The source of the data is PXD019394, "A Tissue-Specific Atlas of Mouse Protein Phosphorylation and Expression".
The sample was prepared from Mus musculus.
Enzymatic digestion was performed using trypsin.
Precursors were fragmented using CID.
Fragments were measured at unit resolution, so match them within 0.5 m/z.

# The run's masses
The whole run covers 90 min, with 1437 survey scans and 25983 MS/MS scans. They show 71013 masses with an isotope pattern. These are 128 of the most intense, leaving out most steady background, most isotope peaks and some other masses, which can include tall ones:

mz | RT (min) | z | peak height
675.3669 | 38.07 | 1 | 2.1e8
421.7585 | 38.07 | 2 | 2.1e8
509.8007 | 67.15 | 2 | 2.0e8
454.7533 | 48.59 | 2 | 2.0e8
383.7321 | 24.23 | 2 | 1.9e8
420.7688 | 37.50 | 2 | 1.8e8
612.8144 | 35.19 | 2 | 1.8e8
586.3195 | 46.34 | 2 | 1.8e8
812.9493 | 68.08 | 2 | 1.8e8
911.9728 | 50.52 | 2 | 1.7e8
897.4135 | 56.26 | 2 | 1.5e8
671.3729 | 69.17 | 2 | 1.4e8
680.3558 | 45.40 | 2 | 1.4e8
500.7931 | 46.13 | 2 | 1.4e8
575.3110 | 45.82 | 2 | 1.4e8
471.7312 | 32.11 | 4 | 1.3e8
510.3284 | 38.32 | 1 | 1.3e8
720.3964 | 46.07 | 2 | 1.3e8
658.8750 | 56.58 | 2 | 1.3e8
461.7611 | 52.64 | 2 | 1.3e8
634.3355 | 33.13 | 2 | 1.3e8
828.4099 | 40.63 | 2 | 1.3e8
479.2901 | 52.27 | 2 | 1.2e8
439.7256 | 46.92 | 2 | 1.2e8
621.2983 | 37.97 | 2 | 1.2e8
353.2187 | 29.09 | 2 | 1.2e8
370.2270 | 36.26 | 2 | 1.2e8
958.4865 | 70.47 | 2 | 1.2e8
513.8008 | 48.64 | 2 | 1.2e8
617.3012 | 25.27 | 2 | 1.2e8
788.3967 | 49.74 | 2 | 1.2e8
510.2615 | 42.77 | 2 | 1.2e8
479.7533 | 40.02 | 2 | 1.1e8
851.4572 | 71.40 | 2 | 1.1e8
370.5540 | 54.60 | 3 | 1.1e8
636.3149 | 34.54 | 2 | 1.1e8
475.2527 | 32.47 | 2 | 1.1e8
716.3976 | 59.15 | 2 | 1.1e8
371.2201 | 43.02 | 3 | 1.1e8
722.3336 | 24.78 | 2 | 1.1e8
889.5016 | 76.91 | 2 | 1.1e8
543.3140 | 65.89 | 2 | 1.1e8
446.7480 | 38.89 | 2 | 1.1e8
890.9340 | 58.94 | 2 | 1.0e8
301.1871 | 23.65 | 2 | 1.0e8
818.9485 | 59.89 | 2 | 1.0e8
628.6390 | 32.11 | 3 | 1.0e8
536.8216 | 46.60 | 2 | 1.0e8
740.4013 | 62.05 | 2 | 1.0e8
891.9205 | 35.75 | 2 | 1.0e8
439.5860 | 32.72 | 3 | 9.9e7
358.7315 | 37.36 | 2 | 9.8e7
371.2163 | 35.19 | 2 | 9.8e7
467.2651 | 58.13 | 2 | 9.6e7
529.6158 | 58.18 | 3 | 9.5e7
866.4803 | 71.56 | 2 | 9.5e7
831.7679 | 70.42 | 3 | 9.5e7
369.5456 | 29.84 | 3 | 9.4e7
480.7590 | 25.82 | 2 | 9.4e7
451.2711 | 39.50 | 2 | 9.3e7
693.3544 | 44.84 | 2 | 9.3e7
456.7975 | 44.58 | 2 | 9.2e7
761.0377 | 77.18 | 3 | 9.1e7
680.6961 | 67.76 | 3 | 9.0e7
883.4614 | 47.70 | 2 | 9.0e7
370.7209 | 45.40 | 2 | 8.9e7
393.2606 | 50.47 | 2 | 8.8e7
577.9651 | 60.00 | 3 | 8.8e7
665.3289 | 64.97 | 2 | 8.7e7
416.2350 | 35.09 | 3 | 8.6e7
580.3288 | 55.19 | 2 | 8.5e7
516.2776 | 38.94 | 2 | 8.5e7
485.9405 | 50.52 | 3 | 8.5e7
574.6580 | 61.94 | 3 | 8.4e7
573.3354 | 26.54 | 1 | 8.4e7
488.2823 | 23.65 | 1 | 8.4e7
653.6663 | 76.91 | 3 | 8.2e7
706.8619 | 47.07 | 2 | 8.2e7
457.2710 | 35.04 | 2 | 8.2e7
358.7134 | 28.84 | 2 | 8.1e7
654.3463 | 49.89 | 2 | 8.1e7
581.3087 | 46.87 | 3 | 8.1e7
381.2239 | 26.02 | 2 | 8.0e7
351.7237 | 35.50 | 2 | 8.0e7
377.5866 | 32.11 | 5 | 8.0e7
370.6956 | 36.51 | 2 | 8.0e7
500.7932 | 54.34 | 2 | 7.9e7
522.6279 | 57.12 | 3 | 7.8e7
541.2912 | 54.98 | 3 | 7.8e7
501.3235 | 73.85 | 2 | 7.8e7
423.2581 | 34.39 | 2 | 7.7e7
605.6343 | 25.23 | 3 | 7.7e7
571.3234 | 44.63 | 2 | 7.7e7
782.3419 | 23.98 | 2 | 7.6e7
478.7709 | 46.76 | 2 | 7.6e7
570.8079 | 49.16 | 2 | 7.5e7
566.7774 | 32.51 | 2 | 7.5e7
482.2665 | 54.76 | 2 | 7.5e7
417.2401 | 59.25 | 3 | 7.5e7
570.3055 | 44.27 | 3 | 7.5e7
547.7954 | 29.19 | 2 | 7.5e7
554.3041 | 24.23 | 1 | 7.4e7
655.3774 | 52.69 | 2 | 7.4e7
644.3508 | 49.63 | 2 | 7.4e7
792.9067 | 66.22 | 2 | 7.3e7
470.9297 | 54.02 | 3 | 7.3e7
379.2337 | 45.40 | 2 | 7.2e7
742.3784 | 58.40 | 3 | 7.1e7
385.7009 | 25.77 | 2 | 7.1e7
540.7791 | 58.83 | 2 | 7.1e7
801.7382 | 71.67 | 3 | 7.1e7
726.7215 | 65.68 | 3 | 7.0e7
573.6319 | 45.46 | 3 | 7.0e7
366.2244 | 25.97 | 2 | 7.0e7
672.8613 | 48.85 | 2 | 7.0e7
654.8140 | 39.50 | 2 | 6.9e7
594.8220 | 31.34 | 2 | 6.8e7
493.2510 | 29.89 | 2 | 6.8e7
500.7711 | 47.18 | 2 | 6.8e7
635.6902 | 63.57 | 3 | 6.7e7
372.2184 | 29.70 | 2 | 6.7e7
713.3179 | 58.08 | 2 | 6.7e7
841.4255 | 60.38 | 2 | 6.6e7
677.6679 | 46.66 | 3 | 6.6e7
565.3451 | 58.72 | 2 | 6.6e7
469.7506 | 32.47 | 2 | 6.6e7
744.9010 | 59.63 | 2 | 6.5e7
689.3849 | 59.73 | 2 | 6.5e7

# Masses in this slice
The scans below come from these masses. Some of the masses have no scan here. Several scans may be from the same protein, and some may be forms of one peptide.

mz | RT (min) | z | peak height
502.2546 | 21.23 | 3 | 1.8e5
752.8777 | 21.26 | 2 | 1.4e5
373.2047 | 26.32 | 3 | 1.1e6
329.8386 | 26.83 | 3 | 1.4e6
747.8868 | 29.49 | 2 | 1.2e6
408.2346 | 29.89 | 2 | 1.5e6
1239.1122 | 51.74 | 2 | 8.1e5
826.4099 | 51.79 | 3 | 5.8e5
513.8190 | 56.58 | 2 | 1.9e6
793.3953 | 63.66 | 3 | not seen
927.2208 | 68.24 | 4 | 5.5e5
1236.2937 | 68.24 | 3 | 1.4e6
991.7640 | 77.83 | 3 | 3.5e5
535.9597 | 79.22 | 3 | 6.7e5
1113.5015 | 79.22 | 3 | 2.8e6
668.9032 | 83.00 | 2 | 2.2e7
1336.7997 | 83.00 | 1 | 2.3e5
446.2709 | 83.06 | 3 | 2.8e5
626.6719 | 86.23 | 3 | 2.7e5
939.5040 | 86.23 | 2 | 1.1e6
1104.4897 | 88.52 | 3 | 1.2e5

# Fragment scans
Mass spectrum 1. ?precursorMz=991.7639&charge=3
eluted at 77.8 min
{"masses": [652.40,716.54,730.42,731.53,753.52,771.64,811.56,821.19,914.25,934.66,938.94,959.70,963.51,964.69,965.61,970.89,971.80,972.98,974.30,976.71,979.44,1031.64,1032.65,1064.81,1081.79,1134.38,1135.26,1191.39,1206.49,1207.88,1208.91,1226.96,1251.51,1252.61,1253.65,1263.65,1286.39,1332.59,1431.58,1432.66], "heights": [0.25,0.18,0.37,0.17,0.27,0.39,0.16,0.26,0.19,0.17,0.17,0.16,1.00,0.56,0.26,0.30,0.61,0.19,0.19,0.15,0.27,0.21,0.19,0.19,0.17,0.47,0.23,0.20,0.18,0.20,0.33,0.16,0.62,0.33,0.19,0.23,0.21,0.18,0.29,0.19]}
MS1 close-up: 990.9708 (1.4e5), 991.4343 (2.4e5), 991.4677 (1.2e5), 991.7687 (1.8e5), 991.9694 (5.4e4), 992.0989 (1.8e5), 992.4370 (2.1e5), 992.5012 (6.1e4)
Peptide call: YM(+15.99)YNQESVDWVGDYN(+0.98)EPLTGFSWR
Confidence: moderate, 65%
Next best: YM(+15.99)YNQESVDWVGDYNEPLTGFSWR at M+1 [very low, 15%]; other [very low, 20%]
A deamidated peptide is hard to tell from a heavier isotope of the unmodified one.
Fragment matches (top candidate): 652.40 (y5), 716.54 (b5 or b11^2), 753.52 (y6), 771.64 (y13^2), 963.51 (y8), 964.69 (y8 M+1), 971.80 (y16^2), 1031.64 (b8), 1207.88 (y10), 1263.65 (b21^2), 1332.59 (b10), 1431.58 (b11), 1432.66 (b11 M+1)

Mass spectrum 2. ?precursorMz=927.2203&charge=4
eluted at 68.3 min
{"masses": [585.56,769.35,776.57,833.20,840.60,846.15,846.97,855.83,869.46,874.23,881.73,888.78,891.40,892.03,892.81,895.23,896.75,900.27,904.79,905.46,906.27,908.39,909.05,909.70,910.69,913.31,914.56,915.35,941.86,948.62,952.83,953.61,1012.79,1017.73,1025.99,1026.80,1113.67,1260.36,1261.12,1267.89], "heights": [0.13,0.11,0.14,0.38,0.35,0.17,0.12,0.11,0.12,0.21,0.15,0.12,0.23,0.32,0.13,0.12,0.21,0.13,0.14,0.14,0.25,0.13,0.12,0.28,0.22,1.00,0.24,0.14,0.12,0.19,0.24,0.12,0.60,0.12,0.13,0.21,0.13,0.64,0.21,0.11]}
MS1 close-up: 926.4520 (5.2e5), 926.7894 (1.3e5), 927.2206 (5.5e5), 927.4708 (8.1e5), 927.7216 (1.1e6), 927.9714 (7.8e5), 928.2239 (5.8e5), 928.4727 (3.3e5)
Peptide call: TTAGTYSSPPPASYSTLQAPALSVTGPITANSEQIAR
Confidence: low, 60%
Next best: other [low, 40%]
Fragment matches: 769.35 (b8), 906.27 (b18^2), 913.31 (y18^2), 948.62 (y19^2), 1012.79 (y20^2), 1025.99 (b21^2)

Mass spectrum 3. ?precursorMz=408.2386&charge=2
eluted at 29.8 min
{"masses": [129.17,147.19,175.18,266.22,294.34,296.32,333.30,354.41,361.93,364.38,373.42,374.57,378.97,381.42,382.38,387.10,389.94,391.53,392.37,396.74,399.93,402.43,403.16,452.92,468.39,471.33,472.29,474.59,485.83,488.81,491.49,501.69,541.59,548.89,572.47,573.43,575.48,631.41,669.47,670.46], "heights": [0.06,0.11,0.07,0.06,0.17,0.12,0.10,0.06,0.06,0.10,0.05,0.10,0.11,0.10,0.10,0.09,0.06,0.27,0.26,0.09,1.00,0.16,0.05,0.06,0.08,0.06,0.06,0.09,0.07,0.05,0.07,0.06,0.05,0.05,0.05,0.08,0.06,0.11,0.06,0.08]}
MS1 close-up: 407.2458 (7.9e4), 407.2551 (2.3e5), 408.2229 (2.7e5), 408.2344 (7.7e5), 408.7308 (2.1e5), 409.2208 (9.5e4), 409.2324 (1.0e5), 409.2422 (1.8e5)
Peptide call: none found

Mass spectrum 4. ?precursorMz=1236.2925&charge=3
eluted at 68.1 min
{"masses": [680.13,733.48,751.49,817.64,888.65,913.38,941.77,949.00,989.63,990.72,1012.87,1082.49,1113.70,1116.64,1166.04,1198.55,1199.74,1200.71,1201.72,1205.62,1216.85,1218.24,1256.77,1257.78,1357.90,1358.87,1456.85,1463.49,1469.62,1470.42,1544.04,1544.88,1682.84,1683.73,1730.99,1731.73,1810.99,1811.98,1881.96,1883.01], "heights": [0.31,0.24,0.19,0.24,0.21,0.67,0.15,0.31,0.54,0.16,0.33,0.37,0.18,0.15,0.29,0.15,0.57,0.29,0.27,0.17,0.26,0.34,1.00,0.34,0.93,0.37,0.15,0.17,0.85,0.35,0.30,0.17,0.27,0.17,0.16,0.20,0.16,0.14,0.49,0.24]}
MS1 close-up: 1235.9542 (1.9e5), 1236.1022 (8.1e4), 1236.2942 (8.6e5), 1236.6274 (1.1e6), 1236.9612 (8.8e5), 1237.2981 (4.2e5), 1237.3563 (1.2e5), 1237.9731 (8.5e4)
Peptide call: TTAGTYSSPPPASYSTLQAPALSVTGPITANSEQIAR at M+1
Confidence: moderate, 75%
Next best: TTAGTYSSPPPASYSTLQ(+0.98)APALSVTGPITANSEQIAR [very low, 5%]; other [very low, 20%]
A deamidated peptide is hard to tell from a heavier isotope of the unmodified one.
Fragment matches (top candidate): 751.49 (b8-18), 817.64 (y7), 888.65 (y8), 913.38 (y18^2), 941.77 (b19^2), 949.00 (y19^2), 989.63 (y9), 990.72 (y9 M+1), 1012.87 (y20^2), 1082.49 (b22^2), 1113.70 (b12-18), 1116.64 (b23-18^2), 1199.74 (y11), 1200.71 (y11 M+1), 1216.85 (b25-18^2), 1256.77 (y12), 1257.78 (y12 M+1), 1357.90 (y13), 1358.87 (y13 M+1), 1456.85 (y14), 1469.62 (y29^2), 1544.04 (y15), 1544.88 (y15 M+1), 1682.84 (b17), 1683.73 (b17 M+1), 1730.99 (b35^2), 1810.99 (b18), 1811.98 (b18 M+1), 1881.96 (b19), 1883.01 (b19 M+1)

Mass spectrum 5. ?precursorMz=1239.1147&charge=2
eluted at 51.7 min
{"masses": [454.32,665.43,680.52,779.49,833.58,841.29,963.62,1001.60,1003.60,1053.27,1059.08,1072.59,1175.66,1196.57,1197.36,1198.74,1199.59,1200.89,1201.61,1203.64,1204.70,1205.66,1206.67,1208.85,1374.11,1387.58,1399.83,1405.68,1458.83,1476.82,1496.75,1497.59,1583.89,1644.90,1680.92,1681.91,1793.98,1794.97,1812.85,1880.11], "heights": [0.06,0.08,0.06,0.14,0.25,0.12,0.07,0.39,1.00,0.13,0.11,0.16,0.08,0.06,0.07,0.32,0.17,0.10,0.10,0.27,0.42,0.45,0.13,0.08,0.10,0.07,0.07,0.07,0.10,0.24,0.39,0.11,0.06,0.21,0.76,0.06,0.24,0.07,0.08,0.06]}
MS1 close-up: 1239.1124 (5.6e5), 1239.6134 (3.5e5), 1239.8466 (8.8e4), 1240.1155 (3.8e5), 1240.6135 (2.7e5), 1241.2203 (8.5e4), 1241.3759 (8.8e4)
Peptide call: AAETVPDLPSPPTEAPAPASNTSTR
Confidence: very high, 99%
Fragment matches: 454.32 (b5-18), 665.43 (y6), 779.49 (b8-18), 833.58 (y8), 841.29 (y17^2), 963.62 (b10-18), 1001.60 (y10), 1003.60 (y20^2), 1053.27 (y21^2), 1072.59 (y11), 1175.66 (b12), 1201.61 (y12), 1203.64 (y24^2), 1399.83 (y14), 1405.68 (b14), 1458.83 (b15-18), 1476.82 (b15), 1496.75 (y15), 1497.59 (y15 M+1), 1583.89 (y16), 1644.90 (b17), 1680.92 (y17), 1681.91 (y17 M+1), 1793.98 (y18), 1812.85 (b19)

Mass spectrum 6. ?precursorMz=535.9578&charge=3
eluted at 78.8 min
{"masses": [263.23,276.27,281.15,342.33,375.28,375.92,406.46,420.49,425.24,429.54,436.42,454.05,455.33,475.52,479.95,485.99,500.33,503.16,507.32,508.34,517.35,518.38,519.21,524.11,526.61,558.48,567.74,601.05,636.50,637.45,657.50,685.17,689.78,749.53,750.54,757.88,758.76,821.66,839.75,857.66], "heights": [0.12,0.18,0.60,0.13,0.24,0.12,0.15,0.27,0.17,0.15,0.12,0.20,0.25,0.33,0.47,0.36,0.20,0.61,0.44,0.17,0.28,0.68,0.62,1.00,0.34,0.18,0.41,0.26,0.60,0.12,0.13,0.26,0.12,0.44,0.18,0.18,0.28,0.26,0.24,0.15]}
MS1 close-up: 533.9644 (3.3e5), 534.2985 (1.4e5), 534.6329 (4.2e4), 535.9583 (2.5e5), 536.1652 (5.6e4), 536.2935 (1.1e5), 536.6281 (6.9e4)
Peptide call: EVMLALTVLETC(+57.02)VK
Confidence: very high, 99%
Fragment matches: 342.33 (b3-18), 406.46 (y3), 420.49 (b8-18^2), 429.54 (b8^2), 455.33 (b4-18), 475.52 (y8^2), 485.99 (b9^2), 507.32 (y4), 508.34 (y4 M+1), 567.74 (y10^2), 601.05 (b11^2), 636.50 (y5), 637.45 (y5 M+1), 657.50 (b6), 689.78 (y12^2), 749.53 (y6), 750.54 (y6 M+1), 857.66 (b8)

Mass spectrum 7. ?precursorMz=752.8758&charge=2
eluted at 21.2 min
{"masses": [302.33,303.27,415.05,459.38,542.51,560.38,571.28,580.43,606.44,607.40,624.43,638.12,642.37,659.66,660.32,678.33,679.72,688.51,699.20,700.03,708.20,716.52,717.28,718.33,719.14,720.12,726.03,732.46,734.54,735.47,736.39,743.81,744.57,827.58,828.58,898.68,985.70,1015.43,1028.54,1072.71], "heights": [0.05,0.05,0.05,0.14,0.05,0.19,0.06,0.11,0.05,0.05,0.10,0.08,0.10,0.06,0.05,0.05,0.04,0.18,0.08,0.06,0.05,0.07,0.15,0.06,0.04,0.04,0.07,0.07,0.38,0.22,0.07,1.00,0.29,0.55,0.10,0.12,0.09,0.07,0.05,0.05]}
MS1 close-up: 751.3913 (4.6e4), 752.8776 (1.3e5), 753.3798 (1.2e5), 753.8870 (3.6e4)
Peptide call: ETDSSSAPAVTPSKK
Confidence: very high, 99%
Fragment matches: 459.38 (y4), 560.38 (y5), 580.43 (y12^2), 638.12 (y13^2), 642.37 (y6-17), 660.32 (b7-18), 678.33 (b7), 688.51 (y14^2), 743.81 (precursor-18^2), 827.58 (y8), 828.58 (y8 M+1), 898.68 (y9), 985.70 (y10), 1028.54 (b11-18), 1072.71 (y11)

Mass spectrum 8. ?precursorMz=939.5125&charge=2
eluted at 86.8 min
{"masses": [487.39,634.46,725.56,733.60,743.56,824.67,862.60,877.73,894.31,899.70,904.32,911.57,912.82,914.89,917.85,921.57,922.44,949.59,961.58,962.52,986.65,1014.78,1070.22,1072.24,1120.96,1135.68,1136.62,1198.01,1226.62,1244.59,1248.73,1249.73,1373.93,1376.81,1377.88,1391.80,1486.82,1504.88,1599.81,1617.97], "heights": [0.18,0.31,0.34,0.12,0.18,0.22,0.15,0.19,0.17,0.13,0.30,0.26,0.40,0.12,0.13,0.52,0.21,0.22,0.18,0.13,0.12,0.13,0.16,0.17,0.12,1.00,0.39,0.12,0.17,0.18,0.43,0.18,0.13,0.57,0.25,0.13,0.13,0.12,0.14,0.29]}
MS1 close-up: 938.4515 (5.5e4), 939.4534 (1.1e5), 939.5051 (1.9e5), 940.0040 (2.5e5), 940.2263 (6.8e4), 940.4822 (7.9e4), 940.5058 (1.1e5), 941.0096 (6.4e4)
Peptide call: ETTGIQIWSEVFLINK
Confidence: high, 90%
Fragment matches: 487.39 (y4), 634.46 (y5), 725.56 (b7-18), 733.60 (y6), 743.56 (b7), 824.67 (y14^2), 862.60 (y7), 911.57 (b8-18), 949.59 (y8), 1135.68 (y9), 1136.62 (y9 M+1), 1226.62 (b11-18), 1244.59 (b11), 1248.73 (y10), 1249.73 (y10 M+1), 1376.81 (y11), 1377.88 (y11 M+1), 1391.80 (b12), 1486.82 (b13-18), 1504.88 (b13), 1599.81 (b14-18), 1617.97 (b14)

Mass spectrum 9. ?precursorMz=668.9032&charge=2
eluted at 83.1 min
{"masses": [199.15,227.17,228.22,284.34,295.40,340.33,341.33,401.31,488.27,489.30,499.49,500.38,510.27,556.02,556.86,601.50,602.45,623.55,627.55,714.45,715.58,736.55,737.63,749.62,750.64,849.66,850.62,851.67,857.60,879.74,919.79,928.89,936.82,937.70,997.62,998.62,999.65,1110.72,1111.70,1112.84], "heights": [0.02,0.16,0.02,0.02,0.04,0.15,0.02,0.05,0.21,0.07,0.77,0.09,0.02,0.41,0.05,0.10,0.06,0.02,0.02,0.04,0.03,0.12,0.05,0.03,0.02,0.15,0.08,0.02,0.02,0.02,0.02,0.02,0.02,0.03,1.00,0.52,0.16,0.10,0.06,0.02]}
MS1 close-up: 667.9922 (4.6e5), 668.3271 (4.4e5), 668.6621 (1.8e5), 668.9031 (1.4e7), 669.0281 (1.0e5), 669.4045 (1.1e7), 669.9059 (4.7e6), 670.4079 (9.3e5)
Peptide call: ILIPWLLSPER
Confidence: very high, 99%
Fragment matches: 199.15 (a2), 227.17 (b2), 340.33 (b3), 401.31 (y3), 488.27 (y4), 489.30 (y4 M+1), 499.49 (y8^2), 556.02 (y9^2), 601.50 (y5), 623.55 (b5), 714.45 (y6), 715.58 (y6 M+1), 736.55 (b6), 737.63 (b6 M+1), 849.66 (b7), 850.62 (b7 M+1), 936.82 (b8), 997.62 (y8), 998.62 (y8 M+1), 1110.72 (y9), 1111.70 (y9 M+1)

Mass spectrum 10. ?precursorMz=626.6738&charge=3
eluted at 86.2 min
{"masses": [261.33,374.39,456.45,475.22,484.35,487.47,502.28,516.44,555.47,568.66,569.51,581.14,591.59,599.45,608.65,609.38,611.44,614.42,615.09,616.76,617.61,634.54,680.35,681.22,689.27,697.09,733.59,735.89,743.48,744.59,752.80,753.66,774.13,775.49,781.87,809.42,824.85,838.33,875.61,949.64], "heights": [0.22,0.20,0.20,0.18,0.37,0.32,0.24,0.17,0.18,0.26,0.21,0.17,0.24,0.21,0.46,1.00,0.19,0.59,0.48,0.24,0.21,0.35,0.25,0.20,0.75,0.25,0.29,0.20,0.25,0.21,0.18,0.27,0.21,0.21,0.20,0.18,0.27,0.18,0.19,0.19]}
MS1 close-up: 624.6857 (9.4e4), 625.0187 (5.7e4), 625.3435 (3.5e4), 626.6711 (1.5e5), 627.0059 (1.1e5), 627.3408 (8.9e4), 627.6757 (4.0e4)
Same neutral mass as scan 8, at another charge. Recurring here: that scan's b7, y4, y5, y6, y8 and y14^2.
Peptide call: ETTGIQIWSEVFLINK
Confidence: very high, 99%
Fragment matches: 261.33 (y2), 374.39 (y3), 456.45 (b8-18^2), 484.35 (b5-18), 487.47 (y4), 502.28 (b5), 568.66 (y9^2), 634.54 (y5), 689.27 (y11^2), 733.59 (y6), 743.48 (b7), 774.13 (y13^2), 824.85 (y14^2), 949.64 (y8)

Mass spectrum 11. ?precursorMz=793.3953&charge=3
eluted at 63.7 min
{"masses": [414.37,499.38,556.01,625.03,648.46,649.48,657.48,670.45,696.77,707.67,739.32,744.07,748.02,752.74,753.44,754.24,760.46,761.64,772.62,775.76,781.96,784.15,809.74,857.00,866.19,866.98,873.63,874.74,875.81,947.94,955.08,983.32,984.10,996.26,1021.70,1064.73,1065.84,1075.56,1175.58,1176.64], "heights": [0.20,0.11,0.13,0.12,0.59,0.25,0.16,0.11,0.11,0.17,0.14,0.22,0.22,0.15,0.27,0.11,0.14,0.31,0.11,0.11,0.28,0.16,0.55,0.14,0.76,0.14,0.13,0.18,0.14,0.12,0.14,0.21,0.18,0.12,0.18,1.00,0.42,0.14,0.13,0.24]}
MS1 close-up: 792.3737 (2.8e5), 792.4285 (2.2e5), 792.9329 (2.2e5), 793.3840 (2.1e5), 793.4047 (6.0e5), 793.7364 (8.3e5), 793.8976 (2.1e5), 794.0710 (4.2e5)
Peptide call: HIHSC(+57.02)FTNISC(+57.02)FLLPHPGLK
Confidence: high, 90%
Fragment matches: 414.37 (y4), 499.38 (b8^2 or y13^3), 556.01 (b9^2), 648.46 (y6), 649.48 (y6 M+1), 670.45 (b11-18^2), 744.07 (b12-18^2), 761.64 (y7), 809.74 (b13^2), 857.00 (b14-18^2), 866.19 (b14^2), 874.74 (y8), 983.32 (b16^2), 996.26 (y17^2), 1021.70 (y9), 1064.73 (y18^2)

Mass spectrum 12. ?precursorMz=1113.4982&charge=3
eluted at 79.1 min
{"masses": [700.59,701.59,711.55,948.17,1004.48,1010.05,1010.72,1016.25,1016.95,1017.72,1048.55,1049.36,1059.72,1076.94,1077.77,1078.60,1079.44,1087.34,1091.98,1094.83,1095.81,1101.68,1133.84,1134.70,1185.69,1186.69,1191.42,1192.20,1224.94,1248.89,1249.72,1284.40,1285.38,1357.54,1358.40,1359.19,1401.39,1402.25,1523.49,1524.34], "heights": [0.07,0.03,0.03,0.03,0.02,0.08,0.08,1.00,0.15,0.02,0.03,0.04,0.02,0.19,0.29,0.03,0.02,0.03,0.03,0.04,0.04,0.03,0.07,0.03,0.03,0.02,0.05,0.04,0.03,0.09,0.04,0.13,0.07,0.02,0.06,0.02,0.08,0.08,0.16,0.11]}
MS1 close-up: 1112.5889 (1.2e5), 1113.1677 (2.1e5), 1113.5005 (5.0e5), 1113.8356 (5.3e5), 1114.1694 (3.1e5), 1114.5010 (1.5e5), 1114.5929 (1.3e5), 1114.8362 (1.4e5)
Peptide call: YEPFSFADDIGSNNC(+57.02)GYYDLQAVLTHQGR at M+1
Confidence: low, 60%
Next best: YEPFSFADDIGSN(+0.98)NC(+57.02)GYYDLQAVLTHQGR [very low, 10%]; YEPFSFADDIGSNN(+0.98)C(+57.02)GYYDLQAVLTHQGR [very low, 5%]; YEPFSFADDIGSNNC(+57.02)GYYDLQ(+0.98)AVLTHQGR [very low, 5%]; other [very low, 20%]
Fragment matches (top candidate): 711.55 (y6), 948.17 (y16^2), 1010.05 (y27-18^3), 1016.25 (y27^3), 1048.55 (y18^2), 1076.94 (y19^2), 1133.84 (y20^2), 1185.69 (b10), 1186.69 (b10 M+1), 1248.89 (y22^2), 1284.40 (y23^2), 1357.54 (y24^2), 1401.39 (y25^2), 1523.49 (y27^2)

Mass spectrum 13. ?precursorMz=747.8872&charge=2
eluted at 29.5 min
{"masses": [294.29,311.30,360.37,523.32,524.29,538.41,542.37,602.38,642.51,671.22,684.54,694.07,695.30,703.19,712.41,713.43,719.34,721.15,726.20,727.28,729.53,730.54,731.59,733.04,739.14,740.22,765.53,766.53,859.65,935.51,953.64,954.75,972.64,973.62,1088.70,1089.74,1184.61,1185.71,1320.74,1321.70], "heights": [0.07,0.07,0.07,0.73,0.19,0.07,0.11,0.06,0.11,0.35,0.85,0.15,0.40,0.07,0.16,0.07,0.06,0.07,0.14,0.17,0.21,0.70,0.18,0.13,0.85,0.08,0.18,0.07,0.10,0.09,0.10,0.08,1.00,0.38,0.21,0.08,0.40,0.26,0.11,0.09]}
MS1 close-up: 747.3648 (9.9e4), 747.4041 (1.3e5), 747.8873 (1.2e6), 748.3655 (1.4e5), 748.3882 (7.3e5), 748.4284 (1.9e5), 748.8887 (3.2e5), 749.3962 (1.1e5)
Peptide call: GPRPDLETSPGAAAR
Confidence: very high, 99%
Fragment matches: 294.29 (b3-17), 311.30 (b3), 523.32 (b5), 524.29 (b5 M+1), 542.37 (y6), 671.22 (y13^2), 712.41 (y8-18), 719.34 (y14^2), 730.54 (y8), 731.59 (y8 M+1), 739.14 (precursor-18^2), 765.53 (b7), 766.53 (b7 M+1), 859.65 (y9), 935.51 (b9-18), 953.64 (b9), 972.64 (y10), 973.62 (y10 M+1), 1184.61 (y12), 1185.71 (y12 M+1), 1320.74 (b14), 1321.70 (b14 M+1)

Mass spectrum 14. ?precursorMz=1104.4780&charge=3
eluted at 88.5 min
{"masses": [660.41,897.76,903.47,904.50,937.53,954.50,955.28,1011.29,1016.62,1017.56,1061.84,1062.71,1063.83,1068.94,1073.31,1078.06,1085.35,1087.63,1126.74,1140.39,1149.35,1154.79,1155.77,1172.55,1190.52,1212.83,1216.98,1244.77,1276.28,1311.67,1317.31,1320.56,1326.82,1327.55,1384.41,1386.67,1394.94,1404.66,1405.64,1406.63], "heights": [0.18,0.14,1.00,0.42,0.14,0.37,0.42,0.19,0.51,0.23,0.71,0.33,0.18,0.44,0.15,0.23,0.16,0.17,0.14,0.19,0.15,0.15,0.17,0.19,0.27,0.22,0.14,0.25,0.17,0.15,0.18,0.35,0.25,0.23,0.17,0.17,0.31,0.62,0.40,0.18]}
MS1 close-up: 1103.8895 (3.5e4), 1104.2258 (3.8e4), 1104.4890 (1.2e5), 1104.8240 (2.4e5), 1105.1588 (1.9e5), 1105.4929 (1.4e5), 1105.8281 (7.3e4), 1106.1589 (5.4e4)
Peptide call: ATDGSLQSEDWTLNM(+15.99)EIC(+57.02)DIINETEEGPK
Confidence: high, 90%
Fragment matches: 660.41 (y6), 897.76 (y15^2 or b16^2), 903.47 (y8), 904.50 (y8 M+1), 954.50 (y16^2 or b17^2), 1011.29 (y17^2), 1016.62 (y9), 1017.56 (y9 M+1), 1061.84 (y18^2), 1154.79 (y19^2), 1172.55 (b11-18), 1190.52 (b11), 1244.77 (y11), 1320.56 (y22^2), 1326.82 (b23^2), 1384.41 (y23^2), 1386.67 (b13-18 or y12-18), 1404.66 (y12 or b13)

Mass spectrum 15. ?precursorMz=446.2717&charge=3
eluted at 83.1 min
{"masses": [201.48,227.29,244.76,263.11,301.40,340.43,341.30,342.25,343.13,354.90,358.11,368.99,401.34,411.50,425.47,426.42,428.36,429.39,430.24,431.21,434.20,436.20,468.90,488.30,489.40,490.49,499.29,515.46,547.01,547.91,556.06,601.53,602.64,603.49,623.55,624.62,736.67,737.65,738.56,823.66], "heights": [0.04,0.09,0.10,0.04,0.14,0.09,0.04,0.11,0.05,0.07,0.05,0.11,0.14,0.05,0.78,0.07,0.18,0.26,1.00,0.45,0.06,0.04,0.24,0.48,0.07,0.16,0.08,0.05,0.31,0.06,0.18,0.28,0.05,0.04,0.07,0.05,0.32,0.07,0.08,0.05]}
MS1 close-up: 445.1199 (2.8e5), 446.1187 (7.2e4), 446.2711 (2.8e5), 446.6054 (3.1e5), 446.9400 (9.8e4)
Same neutral mass as scan 9, at another charge and at about the same time. The peaks in common include scan 9's b3, b5, b6, y3, y4, y5, y8^2 and y9^2.
Peptide call: ILIPWLLSPER
Confidence: very high, 99%
Fragment matches: 227.29 (b2), 244.76 (y4^2), 301.40 (y5^2), 340.43 (b3), 358.11 (y6^2), 368.99 (b6^2), 401.34 (y3), 425.47 (b7^2), 468.90 (b8^2), 488.30 (y4), 489.40 (y4 M+1), 490.49 (y8-18^2), 499.29 (y8^2), 547.01 (y9-18^2), 556.06 (y9^2), 601.53 (y5), 602.64 (y5 M+1), 623.55 (b5), 736.67 (b6), 737.65 (b6 M+1)

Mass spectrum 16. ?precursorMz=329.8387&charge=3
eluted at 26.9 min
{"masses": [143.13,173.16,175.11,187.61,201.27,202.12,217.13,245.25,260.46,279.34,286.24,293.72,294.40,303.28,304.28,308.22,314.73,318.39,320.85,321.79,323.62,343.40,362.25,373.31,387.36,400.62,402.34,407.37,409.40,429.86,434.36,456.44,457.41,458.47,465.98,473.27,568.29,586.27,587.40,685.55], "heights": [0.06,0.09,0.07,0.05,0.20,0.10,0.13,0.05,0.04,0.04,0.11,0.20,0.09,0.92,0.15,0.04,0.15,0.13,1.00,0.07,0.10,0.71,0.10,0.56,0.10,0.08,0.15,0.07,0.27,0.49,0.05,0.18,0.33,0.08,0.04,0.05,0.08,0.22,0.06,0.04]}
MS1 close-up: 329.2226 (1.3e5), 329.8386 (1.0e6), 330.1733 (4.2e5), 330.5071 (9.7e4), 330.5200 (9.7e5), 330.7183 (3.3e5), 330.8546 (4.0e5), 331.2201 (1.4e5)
Peptide call: AGD(+57.02)REVQR
Confidence: low, 55%
Next best: AGDRE(+57.02)VQR [very low, 35%]; GLHYDVQR [very low, 5%]
Fragment matches (top candidate): 175.11 (y1), 286.24 (y2-17), 293.72 (b5^2), 303.28 (y2), 343.40 (b6^2), 402.34 (y3), 407.37 (b7^2), 457.41 (b4), 458.47 (b4 M+1), 568.29 (b5-18), 586.27 (b5), 587.40 (b5 M+1), 685.55 (b6)

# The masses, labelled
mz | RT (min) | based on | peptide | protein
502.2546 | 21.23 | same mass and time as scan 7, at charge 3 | ETDSSSAPAVTPSKK | Usp14
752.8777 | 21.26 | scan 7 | ETDSSSAPAVTPSKK | Usp14
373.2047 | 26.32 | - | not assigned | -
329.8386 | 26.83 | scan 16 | AGD(+57.02)REVQR (modification uncertain) | Psmc3
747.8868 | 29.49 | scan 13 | GPRPDLETSPGAAAR | Carmil2
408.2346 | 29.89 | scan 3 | not assigned | -
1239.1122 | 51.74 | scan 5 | AAETVPDLPSPPTEAPAPASNTSTR | Tom1l2
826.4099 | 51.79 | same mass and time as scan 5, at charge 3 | AAETVPDLPSPPTEAPAPASNTSTR | Tom1l2
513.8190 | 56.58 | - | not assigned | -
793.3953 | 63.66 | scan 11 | HIHSC(+57.02)FTNISC(+57.02)FLLPHPGLK | Atl1
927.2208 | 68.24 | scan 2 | TTAGTYSSPPPASYSTLQAPALSVTGPITANSEQIAR (uncertain) | Tom1l2, if the peptide is right
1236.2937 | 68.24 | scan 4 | TTAGTYSSPPPASYSTLQAPALSVTGPITANSEQIAR at M+1 (uncertain) | Tom1l2
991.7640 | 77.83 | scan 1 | YM(+15.99)YNQESVDWVGDYN(+0.98)EPLTGFSWR (uncertain) | Atl1
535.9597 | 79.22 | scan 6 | EVMLALTVLETC(+57.02)VK | Tom1l2 (or a close relative)
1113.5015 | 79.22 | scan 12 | YEPFSFADDIGSNNC(+57.02)GYYDLQAVLTHQGR at M+1 (modification uncertain) | Usp14
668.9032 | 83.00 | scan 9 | ILIPWLLSPER | Atl1
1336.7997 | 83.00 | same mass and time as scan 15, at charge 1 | ILIPWLLSPER | Atl1
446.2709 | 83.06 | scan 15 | ILIPWLLSPER | Atl1
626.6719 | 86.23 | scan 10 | ETTGIQIWSEVFLINK | Atl1
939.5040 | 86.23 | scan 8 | ETTGIQIWSEVFLINK | Atl1
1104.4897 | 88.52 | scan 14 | ATDGSLQSEDWTLNM(+15.99)EIC(+57.02)DIINETEEGPK | Tom1l2

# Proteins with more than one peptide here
- Scans 1, 8, 9, 10, 11 and 15: 4 peptides of Atlastin-1 (Atl1, Q8BH66). These scans cover residues 90-113, 119-134, 256-275 and 299-309 of its 558 residues.
- Scans 4, 5, 6 and 14: 4 peptides of TOM1-like protein 2 (Tom1l2, Q5SRX1). These scans cover residues 20-48, 66-79, 187-223 and 470-494 of its 507 residues. 1 of the peptides could also come from a close relative. Scan 2 may belong here too.
- Scans 7 and 12: 2 peptides of Ubiquitin carboxyl-terminal hydrolase 14 (Usp14, Q9JMA1). These scans cover residues 225-239 and 400-428 of its 493 residues.